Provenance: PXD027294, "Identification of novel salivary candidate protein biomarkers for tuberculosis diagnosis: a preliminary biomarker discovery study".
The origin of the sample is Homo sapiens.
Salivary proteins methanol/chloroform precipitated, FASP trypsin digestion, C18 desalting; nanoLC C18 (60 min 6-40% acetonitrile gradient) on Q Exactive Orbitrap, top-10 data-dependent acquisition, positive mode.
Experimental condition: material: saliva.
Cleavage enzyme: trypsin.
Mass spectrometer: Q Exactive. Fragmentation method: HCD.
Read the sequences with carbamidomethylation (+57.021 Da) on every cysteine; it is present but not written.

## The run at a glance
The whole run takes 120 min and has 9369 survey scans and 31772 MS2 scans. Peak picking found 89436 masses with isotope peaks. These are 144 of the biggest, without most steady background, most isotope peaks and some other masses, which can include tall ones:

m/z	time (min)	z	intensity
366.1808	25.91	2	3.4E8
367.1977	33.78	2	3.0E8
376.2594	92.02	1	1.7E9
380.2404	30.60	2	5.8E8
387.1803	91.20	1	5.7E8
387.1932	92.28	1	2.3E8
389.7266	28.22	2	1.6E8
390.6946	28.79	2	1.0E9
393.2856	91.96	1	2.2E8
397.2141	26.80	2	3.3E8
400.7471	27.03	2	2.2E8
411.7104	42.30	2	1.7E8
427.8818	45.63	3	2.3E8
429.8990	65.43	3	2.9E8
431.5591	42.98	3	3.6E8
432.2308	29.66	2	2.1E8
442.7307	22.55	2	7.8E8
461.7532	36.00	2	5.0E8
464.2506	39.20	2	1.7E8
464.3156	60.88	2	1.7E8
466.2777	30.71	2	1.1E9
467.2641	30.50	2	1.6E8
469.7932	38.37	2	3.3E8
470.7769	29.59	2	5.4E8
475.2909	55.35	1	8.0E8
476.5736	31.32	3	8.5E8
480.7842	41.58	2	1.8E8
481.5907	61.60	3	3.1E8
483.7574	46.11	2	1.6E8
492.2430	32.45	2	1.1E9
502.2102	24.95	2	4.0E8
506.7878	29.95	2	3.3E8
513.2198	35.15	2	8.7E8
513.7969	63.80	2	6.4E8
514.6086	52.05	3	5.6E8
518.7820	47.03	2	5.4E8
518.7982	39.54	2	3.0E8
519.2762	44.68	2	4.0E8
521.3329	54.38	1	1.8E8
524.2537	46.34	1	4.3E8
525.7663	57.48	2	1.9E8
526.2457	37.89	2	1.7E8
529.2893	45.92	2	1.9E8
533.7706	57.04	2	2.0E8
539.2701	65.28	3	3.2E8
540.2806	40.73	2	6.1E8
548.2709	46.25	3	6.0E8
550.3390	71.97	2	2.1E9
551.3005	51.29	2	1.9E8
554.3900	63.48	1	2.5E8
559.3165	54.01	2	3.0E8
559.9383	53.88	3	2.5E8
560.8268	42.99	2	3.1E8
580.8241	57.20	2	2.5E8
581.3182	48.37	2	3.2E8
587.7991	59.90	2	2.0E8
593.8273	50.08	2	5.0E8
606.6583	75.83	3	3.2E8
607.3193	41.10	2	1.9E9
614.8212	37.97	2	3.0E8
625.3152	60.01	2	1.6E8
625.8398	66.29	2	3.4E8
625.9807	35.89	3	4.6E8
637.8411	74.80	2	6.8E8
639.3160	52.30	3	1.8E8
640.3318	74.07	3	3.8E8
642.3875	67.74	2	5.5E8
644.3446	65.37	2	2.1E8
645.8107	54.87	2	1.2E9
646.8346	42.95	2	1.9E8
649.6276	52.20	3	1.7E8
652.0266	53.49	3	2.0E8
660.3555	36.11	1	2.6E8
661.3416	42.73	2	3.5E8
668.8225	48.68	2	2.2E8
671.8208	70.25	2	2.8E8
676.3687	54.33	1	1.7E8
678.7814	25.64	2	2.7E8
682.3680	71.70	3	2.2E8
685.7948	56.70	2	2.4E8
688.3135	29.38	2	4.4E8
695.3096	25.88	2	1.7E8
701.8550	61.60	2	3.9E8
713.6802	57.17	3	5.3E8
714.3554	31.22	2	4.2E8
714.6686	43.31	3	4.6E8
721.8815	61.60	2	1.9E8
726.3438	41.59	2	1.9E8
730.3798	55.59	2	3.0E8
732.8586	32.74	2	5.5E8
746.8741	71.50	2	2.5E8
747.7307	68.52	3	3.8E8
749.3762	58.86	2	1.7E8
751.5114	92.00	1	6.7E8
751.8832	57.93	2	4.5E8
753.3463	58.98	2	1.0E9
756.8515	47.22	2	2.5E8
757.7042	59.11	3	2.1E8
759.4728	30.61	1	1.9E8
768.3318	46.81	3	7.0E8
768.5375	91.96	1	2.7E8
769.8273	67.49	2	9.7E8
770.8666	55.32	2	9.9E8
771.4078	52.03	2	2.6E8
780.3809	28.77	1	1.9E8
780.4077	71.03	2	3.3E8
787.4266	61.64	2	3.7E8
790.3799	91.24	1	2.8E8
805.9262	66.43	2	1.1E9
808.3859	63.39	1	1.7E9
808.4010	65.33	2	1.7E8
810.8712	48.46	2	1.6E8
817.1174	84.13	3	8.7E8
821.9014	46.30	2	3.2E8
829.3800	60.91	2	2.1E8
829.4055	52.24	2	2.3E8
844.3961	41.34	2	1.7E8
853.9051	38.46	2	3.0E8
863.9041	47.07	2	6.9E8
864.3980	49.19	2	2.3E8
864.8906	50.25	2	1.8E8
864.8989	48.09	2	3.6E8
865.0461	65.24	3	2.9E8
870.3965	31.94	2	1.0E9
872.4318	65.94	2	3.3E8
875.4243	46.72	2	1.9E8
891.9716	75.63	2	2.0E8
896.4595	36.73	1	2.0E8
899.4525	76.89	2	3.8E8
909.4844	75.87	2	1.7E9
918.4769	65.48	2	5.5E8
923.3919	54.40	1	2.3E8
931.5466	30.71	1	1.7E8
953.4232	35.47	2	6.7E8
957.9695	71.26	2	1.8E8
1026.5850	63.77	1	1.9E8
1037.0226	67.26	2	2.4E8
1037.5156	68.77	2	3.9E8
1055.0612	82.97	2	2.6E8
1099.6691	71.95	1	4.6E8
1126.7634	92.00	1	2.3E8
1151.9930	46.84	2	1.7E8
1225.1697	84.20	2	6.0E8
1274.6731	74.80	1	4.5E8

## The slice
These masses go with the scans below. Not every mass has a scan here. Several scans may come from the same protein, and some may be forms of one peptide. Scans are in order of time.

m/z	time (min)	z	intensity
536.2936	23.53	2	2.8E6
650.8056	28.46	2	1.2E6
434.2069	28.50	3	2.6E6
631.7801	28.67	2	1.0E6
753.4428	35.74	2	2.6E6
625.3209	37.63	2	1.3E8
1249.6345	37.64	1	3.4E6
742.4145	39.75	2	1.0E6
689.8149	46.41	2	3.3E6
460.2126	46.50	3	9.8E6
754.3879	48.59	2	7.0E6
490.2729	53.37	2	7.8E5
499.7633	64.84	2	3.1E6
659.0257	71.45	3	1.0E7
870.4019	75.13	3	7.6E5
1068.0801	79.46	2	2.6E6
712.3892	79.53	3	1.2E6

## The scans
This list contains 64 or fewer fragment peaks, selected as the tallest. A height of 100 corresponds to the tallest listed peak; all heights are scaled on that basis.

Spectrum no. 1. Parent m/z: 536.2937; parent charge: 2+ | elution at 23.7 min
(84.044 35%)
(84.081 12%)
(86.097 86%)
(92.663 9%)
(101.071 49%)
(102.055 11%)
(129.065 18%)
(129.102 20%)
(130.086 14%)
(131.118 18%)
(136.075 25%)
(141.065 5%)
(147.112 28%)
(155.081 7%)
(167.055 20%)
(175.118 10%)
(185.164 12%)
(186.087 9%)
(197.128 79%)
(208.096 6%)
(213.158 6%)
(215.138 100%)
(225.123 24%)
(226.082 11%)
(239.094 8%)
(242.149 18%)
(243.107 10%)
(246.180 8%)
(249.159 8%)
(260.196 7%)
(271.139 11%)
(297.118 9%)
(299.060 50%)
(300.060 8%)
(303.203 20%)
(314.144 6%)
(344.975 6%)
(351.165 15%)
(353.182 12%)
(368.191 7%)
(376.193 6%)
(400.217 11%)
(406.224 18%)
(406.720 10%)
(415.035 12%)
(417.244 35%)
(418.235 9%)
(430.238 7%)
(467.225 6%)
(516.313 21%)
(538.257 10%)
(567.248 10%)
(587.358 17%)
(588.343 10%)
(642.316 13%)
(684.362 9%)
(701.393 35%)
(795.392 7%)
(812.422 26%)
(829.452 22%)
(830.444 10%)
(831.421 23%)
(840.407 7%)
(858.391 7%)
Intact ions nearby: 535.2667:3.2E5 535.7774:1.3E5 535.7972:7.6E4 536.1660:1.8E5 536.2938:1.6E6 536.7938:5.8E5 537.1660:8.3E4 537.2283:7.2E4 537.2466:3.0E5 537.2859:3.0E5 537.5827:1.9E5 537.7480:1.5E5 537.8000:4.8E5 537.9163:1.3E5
Candidate: EIQNAVNGVK [almost certain]
Peak assignments:
* 84.044 = Imm-E-H2O
* 84.081 = Imm-K-NH3
* 86.097 = Imm-L/I
* 101.071 = Imm-Q
* 102.055 = a1
* 129.102 = y1-H2O
* 130.086 = y1-NH3
* 147.112 = y1
* 186.087 = int. NA
* 215.138 = a2
* 225.123 = b2-H2O
* 242.149 = int. IQ
* 243.107 = int. QN
* 246.180 = y2
* 271.139 = int. VNG
* 303.203 = y3
* 314.144 = int. QNA
* 353.182 = b3-H2O
* 400.217 = y4-NH3
* 406.720 = y8-NH3++
* 417.244 = y4
* 467.225 = b4-H2O
* 516.313 = y5
* 538.257 = b5-H2O
* 684.362 = y7-NH3
* 701.393 = y7
* 812.422 = y8-NH3
* 829.452 = y8

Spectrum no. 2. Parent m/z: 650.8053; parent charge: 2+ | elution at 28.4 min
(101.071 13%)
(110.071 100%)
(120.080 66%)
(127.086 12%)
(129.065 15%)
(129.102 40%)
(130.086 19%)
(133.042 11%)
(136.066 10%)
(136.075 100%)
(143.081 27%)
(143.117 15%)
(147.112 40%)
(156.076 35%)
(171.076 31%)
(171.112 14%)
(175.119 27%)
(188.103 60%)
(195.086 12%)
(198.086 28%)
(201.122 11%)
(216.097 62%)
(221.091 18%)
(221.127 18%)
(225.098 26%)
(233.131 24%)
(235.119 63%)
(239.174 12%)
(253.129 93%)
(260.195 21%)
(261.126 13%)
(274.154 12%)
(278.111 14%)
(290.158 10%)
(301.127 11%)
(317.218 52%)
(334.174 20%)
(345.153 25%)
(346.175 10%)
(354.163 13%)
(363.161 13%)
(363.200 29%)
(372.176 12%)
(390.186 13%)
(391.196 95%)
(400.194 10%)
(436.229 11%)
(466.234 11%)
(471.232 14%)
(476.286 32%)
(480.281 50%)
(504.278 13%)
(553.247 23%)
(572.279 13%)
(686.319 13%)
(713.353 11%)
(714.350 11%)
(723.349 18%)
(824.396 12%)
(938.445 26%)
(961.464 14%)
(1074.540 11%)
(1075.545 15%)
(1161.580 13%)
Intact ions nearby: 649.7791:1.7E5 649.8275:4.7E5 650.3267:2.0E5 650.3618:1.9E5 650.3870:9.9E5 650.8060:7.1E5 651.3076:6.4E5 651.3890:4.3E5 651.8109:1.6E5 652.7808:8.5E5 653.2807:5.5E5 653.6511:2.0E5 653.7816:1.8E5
Candidate: NTFNTAVYHPH [almost certain]
Peak assignments:
* 110.071 = Imm-H
* 120.080 = Imm-F
* 136.075 = Imm-Y
* 156.076 = y1
* 188.103 = a2
* 198.086 = b2-H2O
* 216.097 = b2
* 235.119 = y2-H2O
* 253.129 = y2
* 334.174 = int. AVY
* 345.153 = b3-H2O
* 363.161 = b3
* 372.176 = y3-H2O
* 390.186 = y3
* 400.194 = int. VYH
* 471.232 = int. AVYH
* 553.247 = y4
* 723.349 = y6
* 824.396 = y7
* 938.445 = y8

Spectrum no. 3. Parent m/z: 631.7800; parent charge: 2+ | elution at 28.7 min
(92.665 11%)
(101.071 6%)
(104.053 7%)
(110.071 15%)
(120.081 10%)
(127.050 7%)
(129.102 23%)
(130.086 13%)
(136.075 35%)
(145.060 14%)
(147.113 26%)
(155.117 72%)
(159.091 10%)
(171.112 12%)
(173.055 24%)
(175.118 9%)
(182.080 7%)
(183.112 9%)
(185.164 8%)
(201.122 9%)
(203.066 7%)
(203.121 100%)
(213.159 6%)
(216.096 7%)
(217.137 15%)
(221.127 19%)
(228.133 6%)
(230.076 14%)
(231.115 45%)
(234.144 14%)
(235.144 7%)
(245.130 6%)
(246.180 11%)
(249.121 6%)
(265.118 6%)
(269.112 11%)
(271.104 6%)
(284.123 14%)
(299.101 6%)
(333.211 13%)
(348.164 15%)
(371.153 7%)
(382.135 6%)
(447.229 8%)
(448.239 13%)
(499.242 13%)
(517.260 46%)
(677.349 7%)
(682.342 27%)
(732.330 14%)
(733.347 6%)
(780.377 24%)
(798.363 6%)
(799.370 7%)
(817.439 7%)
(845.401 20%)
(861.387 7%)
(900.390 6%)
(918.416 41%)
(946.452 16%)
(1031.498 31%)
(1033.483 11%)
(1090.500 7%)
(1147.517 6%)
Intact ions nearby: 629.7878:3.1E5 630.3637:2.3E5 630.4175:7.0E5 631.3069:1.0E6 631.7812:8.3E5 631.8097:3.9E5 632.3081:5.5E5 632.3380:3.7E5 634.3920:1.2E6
Candidate: DGGSTYYADSVK [almost certain]
Peak assignments:
* 129.102 = y1-H2O
* 130.086 = y1-NH3
* 136.075 = Imm-Y
* 145.060 = a2
* 147.113 = y1
* 173.055 = b2
* 230.076 = b3
* 246.180 = y2
* 299.101 = b4-H2O
* 333.211 = y3
* 448.239 = y4
* 682.342 = y6
* 845.401 = y7
* 946.452 = y8
* 1033.483 = y9
* 1090.500 = y10
* 1147.517 = y11

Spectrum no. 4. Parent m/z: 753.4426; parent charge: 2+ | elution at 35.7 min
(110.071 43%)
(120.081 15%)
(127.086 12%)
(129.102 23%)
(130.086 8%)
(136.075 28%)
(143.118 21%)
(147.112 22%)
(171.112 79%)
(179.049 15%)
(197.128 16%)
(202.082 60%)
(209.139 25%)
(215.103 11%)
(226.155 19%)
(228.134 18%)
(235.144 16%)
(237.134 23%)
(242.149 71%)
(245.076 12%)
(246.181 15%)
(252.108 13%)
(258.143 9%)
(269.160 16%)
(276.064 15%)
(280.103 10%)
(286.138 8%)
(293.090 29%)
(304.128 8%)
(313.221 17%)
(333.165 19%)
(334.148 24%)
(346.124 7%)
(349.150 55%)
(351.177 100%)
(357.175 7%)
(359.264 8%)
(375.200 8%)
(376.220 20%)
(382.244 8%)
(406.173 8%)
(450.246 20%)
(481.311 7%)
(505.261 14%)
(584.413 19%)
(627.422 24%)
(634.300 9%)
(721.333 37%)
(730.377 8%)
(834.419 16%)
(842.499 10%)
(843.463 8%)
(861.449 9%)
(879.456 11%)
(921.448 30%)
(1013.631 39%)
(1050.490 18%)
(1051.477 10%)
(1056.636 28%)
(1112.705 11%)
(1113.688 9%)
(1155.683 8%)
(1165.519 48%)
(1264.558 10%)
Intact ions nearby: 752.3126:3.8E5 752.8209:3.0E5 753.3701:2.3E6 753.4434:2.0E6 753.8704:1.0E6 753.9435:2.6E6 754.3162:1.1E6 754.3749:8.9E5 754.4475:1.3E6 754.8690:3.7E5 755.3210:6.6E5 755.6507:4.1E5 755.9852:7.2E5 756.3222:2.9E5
Candidate: VNHVTLSQPK[Carbamyl]IVK [highly likely]
Peak assignments:
* 110.071 = Imm-H
* 129.102 = y1-H2O
* 130.086 = y1-NH3
* 147.112 = y1
* 246.181 = y2
* 333.165 = b3-H2O
* 334.148 = b3-NH3
* 351.177 = b3
* 359.264 = y3
* 382.244 = int. PK[Carbamyl]I
* 450.246 = b4
* 481.311 = int. PK[Carbamyl]IV
* 627.422 = y5
* 842.499 = y7
* 861.449 = b8-H2O
* 879.456 = b8
* 1056.636 = y9

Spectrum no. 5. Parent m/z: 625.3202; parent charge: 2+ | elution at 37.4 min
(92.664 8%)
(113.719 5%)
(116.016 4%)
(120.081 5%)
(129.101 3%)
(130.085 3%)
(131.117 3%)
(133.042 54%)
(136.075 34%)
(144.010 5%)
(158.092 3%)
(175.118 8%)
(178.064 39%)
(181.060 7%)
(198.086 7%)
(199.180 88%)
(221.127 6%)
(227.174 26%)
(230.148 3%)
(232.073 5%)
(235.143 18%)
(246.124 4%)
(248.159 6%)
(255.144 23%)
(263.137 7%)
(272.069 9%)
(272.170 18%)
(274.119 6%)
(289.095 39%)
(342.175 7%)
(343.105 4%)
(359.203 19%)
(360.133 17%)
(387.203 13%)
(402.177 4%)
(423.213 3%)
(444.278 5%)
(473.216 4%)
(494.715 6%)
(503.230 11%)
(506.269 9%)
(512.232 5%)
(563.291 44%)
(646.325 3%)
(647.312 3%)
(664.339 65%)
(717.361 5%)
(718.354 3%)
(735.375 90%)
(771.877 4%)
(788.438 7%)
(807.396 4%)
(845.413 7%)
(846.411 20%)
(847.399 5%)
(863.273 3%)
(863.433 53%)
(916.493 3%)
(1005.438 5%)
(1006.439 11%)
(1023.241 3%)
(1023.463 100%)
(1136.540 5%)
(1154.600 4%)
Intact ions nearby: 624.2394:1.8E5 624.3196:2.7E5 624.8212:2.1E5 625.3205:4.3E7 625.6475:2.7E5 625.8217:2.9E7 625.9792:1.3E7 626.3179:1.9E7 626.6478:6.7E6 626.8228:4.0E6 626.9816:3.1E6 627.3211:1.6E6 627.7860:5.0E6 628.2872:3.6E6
Candidate: LICQATGFSPR [almost certain]
Peak assignments:
* 120.081 = Imm-F
* 133.042 = Imm-C(cam)
* 158.092 = y1-NH3
* 175.118 = y1
* 199.180 = a2
* 227.174 = b2
* 246.124 = int. IC-CO
* 255.144 = y2-NH3
* 272.170 = y2
* 274.119 = int. IC
* 289.095 = int. CQ
* 342.175 = y3-NH3
* 359.203 = y3
* 360.133 = int. CQA
* 387.203 = b3
* 402.177 = int. ICQ
* 423.213 = y8-H2O++
* 473.216 = int. ICQA
* 503.230 = y9-H2O++
* 506.269 = y4
* 512.232 = y9++
* 563.291 = y5
* 646.325 = y6-H2O
* 647.312 = y6-NH3
* 664.339 = y6
* 717.361 = y7-H2O
* 718.354 = y7-NH3
* 735.375 = y7
* 846.411 = y8-NH3
* 863.433 = y8
* 1006.439 = y9-NH3
* 1023.463 = y9
* 1136.540 = y10

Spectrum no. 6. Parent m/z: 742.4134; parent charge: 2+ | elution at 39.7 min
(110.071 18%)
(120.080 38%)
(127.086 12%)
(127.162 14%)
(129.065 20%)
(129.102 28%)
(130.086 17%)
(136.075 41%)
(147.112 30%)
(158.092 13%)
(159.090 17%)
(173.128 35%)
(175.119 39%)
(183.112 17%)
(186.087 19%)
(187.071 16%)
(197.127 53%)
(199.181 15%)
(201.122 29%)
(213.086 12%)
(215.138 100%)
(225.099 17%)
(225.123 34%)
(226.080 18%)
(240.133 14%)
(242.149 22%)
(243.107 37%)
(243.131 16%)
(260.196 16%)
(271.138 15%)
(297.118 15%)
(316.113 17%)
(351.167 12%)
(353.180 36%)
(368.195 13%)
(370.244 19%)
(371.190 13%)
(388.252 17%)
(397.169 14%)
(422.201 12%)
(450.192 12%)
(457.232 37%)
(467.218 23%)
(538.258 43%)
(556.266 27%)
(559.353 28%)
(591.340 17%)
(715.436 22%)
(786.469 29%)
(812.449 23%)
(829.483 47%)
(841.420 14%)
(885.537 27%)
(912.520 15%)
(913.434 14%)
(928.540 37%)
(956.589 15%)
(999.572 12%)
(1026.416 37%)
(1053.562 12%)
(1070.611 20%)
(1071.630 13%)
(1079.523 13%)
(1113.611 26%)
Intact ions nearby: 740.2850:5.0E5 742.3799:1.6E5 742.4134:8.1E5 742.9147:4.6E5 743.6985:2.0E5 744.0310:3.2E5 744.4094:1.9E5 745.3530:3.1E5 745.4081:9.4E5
Relative to scan 1, this peptide measures about 412.24 Da heavier. The peaks in common include that scan's y1. Shifted by that mass: that scan's y3 to 715.436 (y6 here), y4 to 829.483 (y7 here), y5 to 928.540 (y8 here), y7 to 1113.611 (y10 here).
Candidate: EIQNAVNGVK[Carbamyl]QIK [highly likely]
Peak assignments:
* 129.102 = y1-H2O
* 130.086 = y1-NH3
* 147.112 = y1
* 215.138 = a2
* 225.123 = b2-H2O
* 243.131 = b2
* 260.196 = y2
* 271.138 = int. VNG
* 353.180 = b3-H2O
* 370.244 = y3-H2O
* 371.190 = b3
* 388.252 = y3
* 467.218 = b4-H2O
* 538.258 = b5-H2O
* 556.266 = b5
* 559.353 = y4
* 715.436 = y6
* 812.449 = y7-NH3
* 829.483 = y7
* 928.540 = y8
* 999.572 = y9
* 1079.523 = b10-NH3
* 1113.611 = y10

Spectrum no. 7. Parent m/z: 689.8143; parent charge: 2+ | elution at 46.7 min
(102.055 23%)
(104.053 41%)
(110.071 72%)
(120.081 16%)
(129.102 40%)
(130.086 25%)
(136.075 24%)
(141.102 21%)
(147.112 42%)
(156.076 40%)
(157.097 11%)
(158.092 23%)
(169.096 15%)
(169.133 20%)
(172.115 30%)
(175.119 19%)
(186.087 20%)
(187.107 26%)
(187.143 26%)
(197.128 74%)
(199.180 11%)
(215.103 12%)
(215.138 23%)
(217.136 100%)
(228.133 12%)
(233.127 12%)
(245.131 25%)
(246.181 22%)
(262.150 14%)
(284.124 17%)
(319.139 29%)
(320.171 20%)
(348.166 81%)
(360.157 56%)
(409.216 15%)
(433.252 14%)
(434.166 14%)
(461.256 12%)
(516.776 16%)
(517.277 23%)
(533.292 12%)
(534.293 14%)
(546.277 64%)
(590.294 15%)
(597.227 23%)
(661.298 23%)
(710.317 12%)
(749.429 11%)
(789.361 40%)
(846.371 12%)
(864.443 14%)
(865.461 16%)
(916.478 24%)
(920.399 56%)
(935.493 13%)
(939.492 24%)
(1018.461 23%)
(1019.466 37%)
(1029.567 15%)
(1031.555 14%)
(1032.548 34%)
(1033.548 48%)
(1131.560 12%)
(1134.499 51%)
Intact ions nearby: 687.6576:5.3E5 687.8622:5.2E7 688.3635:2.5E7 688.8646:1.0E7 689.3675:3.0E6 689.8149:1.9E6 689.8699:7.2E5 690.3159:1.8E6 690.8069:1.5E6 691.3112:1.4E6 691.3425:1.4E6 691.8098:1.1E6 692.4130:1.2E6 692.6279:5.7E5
Candidate: MLDVMQDHFSR [almost certain]
Peak assignments:
* 104.053 = Imm-M
* 110.071 = Imm-H
* 120.081 = Imm-F
* 158.092 = y1-NH3
* 175.119 = y1
* 217.136 = a2
* 245.131 = b2
* 262.150 = y2
* 360.157 = b3
* 409.216 = y3
* 546.277 = y4
* 661.298 = y5
* 789.361 = y6
* 920.399 = y7
* 1019.466 = y8
* 1134.499 = y9

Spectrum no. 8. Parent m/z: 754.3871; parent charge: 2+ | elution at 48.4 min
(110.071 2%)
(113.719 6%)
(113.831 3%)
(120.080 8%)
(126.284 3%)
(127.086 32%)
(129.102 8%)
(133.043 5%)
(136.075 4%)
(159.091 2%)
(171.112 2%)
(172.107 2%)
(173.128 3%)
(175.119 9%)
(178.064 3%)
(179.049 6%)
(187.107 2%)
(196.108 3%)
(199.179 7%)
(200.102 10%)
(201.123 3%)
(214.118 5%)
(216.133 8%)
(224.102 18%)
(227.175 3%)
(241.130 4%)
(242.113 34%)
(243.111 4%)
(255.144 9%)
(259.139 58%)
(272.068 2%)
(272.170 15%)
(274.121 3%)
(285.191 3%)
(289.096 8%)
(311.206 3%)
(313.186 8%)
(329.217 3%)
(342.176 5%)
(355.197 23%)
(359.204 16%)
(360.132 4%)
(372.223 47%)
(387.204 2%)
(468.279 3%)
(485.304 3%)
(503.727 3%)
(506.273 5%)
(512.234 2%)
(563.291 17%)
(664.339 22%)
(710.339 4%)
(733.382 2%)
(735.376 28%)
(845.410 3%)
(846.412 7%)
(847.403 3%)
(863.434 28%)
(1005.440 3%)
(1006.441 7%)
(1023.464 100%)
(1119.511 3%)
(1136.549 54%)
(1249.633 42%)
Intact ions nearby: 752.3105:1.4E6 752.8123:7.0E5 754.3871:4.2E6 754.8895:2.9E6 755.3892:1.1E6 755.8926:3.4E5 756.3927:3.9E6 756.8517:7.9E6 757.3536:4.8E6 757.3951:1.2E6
Compared with scan 5, this peptide measures about 258.13 Da heavier. Shared peaks include that scan's y4, y5, y6, y7, y8, y9, y9++ and y10. Moved by the same mass: that scan's b2 to 485.304 (b4 here).
Candidate: SK[Carbamyl]LICQATGFSPR [highly likely]
Peak assignments:
* 120.080 = Imm-F
* 133.043 = Imm-C(cam)
* 172.107 = int. QA-CO
* 175.119 = y1
* 199.179 = int. LI-CO
* 200.102 = int. QA
* 227.175 = int. LI
* 241.130 = b2-H2O
* 242.113 = b2-NH3
* 255.144 = y2-NH3
* 259.139 = b2
* 272.170 = y2
* 274.121 = int. IC
* 285.191 = int. K[Carbamyl]L
* 289.096 = int. CQ
* 342.176 = y3-NH3
* 355.197 = b3-NH3
* 359.204 = y3
* 360.132 = int. CQA
* 372.223 = b3
* 387.204 = b6++
* 468.279 = b4-NH3
* 485.304 = b4
* 503.727 = y9-NH3++
* 506.273 = y4
* 512.234 = y9++
* 563.291 = y5
* 664.339 = y6
* 735.376 = y7
* 846.412 = y8-NH3
* 863.434 = y8
* 1006.441 = y9-NH3
* 1023.464 = y9
* 1136.549 = y10
* 1249.633 = y11

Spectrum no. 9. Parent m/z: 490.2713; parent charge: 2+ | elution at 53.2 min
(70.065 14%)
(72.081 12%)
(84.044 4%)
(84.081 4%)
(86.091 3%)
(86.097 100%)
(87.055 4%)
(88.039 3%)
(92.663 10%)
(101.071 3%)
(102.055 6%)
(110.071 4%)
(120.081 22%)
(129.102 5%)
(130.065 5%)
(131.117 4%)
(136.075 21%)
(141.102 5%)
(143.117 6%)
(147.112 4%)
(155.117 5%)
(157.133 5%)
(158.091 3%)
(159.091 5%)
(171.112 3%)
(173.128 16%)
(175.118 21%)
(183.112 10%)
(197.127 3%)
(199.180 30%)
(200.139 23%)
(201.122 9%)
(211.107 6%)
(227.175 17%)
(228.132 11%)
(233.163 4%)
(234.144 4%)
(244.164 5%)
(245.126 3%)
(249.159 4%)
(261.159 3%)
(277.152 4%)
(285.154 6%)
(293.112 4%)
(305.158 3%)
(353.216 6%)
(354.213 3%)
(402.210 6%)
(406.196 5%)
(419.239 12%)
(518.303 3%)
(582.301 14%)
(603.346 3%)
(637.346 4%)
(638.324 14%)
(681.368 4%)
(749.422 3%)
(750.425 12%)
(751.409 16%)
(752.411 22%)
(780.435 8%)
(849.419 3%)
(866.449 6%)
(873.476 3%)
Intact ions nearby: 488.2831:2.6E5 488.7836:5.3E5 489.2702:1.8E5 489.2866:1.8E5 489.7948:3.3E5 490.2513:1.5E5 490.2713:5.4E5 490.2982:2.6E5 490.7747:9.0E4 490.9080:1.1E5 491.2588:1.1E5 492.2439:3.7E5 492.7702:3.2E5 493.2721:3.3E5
Candidate: LNGLYPFR [almost certain]
Peak assignments:
* 70.065 = Imm-P
* 86.097 = Imm-L/I
* 87.055 = Imm-N
* 120.081 = Imm-F
* 136.075 = Imm-Y
* 143.117 = int. GL-CO
* 158.091 = y1-NH3
* 171.112 = int. GL
* 175.118 = y1
* 200.139 = a2
* 211.107 = b2-NH3
* 228.132 = b2
* 245.126 = int. PF
* 249.159 = int. LY-CO
* 277.152 = int. LY
* 285.154 = b3
* 305.158 = y2-NH3
* 402.210 = y3-NH3
* 419.239 = y3
* 582.301 = y4
* 752.411 = y6
* 849.419 = y7-NH3
* 866.449 = y7

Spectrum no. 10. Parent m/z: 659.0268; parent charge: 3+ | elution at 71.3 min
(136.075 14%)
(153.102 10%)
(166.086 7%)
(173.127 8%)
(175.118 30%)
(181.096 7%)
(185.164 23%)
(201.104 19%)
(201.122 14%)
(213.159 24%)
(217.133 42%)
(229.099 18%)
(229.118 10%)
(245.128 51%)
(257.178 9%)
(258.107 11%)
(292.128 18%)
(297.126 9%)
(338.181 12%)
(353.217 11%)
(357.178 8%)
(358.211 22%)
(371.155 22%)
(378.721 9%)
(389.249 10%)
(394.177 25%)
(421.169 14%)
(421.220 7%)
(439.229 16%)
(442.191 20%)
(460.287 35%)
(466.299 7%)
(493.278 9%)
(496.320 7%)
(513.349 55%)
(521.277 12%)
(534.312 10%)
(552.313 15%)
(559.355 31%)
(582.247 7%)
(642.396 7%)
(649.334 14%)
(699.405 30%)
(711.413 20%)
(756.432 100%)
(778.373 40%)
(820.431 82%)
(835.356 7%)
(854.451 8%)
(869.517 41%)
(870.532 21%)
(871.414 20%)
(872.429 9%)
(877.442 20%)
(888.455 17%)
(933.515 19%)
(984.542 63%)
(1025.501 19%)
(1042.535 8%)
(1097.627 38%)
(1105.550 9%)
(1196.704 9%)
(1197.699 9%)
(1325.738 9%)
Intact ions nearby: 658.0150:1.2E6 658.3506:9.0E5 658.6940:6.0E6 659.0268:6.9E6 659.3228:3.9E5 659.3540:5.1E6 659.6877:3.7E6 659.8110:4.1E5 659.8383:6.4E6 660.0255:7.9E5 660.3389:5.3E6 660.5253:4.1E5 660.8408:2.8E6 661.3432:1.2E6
Candidate: KHMVFLGGAVLADIMKDK via the M+2 peak [less likely]
Peak assignments:
* 378.721 = b6++
* 521.277 = y4
* 552.313 = y10++
* 756.432 = b6
* 820.431 = y7
* 854.451 = y16++
* 933.515 = y8

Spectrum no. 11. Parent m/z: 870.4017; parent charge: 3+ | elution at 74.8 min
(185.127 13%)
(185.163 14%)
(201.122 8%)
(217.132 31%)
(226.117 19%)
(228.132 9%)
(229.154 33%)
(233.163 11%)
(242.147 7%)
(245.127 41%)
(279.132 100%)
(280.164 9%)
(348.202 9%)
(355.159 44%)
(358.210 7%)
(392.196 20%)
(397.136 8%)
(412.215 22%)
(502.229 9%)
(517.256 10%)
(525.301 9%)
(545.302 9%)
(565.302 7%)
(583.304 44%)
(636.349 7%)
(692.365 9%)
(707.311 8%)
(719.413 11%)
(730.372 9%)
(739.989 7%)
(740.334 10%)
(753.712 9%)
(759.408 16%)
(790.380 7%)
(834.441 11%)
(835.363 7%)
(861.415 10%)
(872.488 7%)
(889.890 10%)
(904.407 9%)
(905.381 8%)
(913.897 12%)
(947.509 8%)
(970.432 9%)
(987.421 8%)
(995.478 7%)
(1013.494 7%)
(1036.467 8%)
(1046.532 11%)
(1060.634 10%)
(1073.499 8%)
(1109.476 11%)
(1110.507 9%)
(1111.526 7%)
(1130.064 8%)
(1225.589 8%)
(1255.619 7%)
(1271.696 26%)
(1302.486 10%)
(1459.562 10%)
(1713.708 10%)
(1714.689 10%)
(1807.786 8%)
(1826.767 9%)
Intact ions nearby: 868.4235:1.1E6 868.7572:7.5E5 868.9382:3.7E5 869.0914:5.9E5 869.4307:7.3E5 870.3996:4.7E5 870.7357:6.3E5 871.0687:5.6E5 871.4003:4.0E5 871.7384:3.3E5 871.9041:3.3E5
Candidate: FPFIGEDDNDDGHPLHPSLNIPY [more likely than not]
Peak assignments:
* 217.132 = a2
* 245.127 = b2
* 279.132 = y2
* 348.202 = int. HPL
* 358.210 = int. PFI
* 392.196 = b3
* 412.215 = int. PSLN
* 525.301 = int. PSLNI
* 730.372 = y13++
* 835.363 = b15++
* 987.421 = b18-NH3++
* 1109.476 = b20++
* 1459.562 = b13

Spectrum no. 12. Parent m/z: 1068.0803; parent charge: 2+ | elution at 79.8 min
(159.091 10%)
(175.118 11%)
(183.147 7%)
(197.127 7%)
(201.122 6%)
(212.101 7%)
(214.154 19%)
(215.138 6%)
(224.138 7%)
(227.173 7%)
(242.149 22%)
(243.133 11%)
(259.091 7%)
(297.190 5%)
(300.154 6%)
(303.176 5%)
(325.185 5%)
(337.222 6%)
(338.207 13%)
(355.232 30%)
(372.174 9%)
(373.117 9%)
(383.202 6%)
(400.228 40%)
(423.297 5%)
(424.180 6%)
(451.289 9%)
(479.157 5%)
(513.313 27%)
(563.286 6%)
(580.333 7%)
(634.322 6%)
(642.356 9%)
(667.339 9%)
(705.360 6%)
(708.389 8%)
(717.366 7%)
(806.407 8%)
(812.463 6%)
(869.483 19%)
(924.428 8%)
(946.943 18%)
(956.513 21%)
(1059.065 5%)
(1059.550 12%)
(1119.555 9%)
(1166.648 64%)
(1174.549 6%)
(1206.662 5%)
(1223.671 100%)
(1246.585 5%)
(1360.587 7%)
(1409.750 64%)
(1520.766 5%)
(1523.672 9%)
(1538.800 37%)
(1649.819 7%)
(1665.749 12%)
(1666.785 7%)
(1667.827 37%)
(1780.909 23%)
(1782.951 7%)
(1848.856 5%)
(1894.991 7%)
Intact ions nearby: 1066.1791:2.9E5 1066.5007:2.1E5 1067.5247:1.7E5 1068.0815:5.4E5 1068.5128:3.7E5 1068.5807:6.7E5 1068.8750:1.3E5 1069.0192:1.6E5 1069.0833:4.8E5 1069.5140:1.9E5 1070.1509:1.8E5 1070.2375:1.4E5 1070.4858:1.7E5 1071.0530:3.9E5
Candidate: QLLLEEWGPLSGGLELPQR [almost certain]
Peak assignments:
* 159.091 = Imm-W
* 175.118 = y1
* 201.122 = int. LS
* 214.154 = a2
* 215.138 = int. LE-CO
* 224.138 = b2-H2O
* 227.173 = int. LL
* 242.149 = b2
* 243.133 = int. LE
* 259.091 = int. EE
* 300.154 = int. GLE
* 303.176 = y2
* 337.222 = b3-H2O
* 338.207 = b3-NH3
* 355.232 = b3
* 372.174 = int. LEE
* 383.202 = y3-NH3
* 400.228 = y3
* 451.289 = b4-NH3
* 513.313 = y4
* 580.333 = b5-NH3
* 642.356 = y5
* 708.389 = b6-H2O
* 812.463 = y7
* 869.483 = y8
* 956.513 = y9
* 1059.065 = precursor-H2O++
* 1059.550 = precursor-NH3++
* 1166.648 = y11
* 1223.671 = y12
* 1409.750 = y13
* 1520.766 = y14-H2O
* 1538.800 = y14
* 1649.819 = y15-H2O
* 1667.827 = y15
* 1780.909 = y16

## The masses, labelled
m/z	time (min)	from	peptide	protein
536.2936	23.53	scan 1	EIQNAVNGVK	CLU
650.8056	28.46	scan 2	NTFNTAVYHPH	MUC21
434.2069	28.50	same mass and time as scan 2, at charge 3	NTFNTAVYHPH	MUC21
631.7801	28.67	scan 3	DGGSTYYADSVK	IGHV3-43D (or a close relative)
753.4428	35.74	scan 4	VNHVTLSQPK[Carbamyl]IVK	B2M
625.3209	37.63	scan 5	LICQATGFSPR	IGHM (or a close relative)
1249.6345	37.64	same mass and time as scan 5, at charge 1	LICQATGFSPR	IGHM (or a close relative)
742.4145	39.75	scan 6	EIQNAVNGVK[Carbamyl]QIK	CLU
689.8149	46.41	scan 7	MLDVMQDHFSR	CLU
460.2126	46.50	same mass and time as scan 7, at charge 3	MLDVMQDHFSR	CLU
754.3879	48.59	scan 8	SK[Carbamyl]LICQATGFSPR	IGHM (or a close relative)
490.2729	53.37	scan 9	LNGLYPFR	SERPINB2
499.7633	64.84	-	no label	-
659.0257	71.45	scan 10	KHMVFLGGAVLADIMKDK via the M+2 peak (only a guess)	ACTR2, if the peptide is right
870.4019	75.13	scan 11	FPFIGEDDNDDGHPLHPSLNIPY (uncertain)	PRR27, if the peptide is right
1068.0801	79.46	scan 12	QLLLEEWGPLSGGLELPQR	NCCRP1
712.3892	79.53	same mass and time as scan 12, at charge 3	QLLLEEWGPLSGGLELPQR	NCCRP1

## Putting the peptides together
- Scans 1, 6 and 7: 3 peptides of Clusterin (CLU, P10909). These scans cover residues 45-57 and 172-182 of its 449 residues.
- Scans 5 and 8: 2 peptides of Immunoglobulin heavy constant mu (IGHM, P01871). These scans cover residues 130-142 of its 474 residues. Each could also come from a close relative.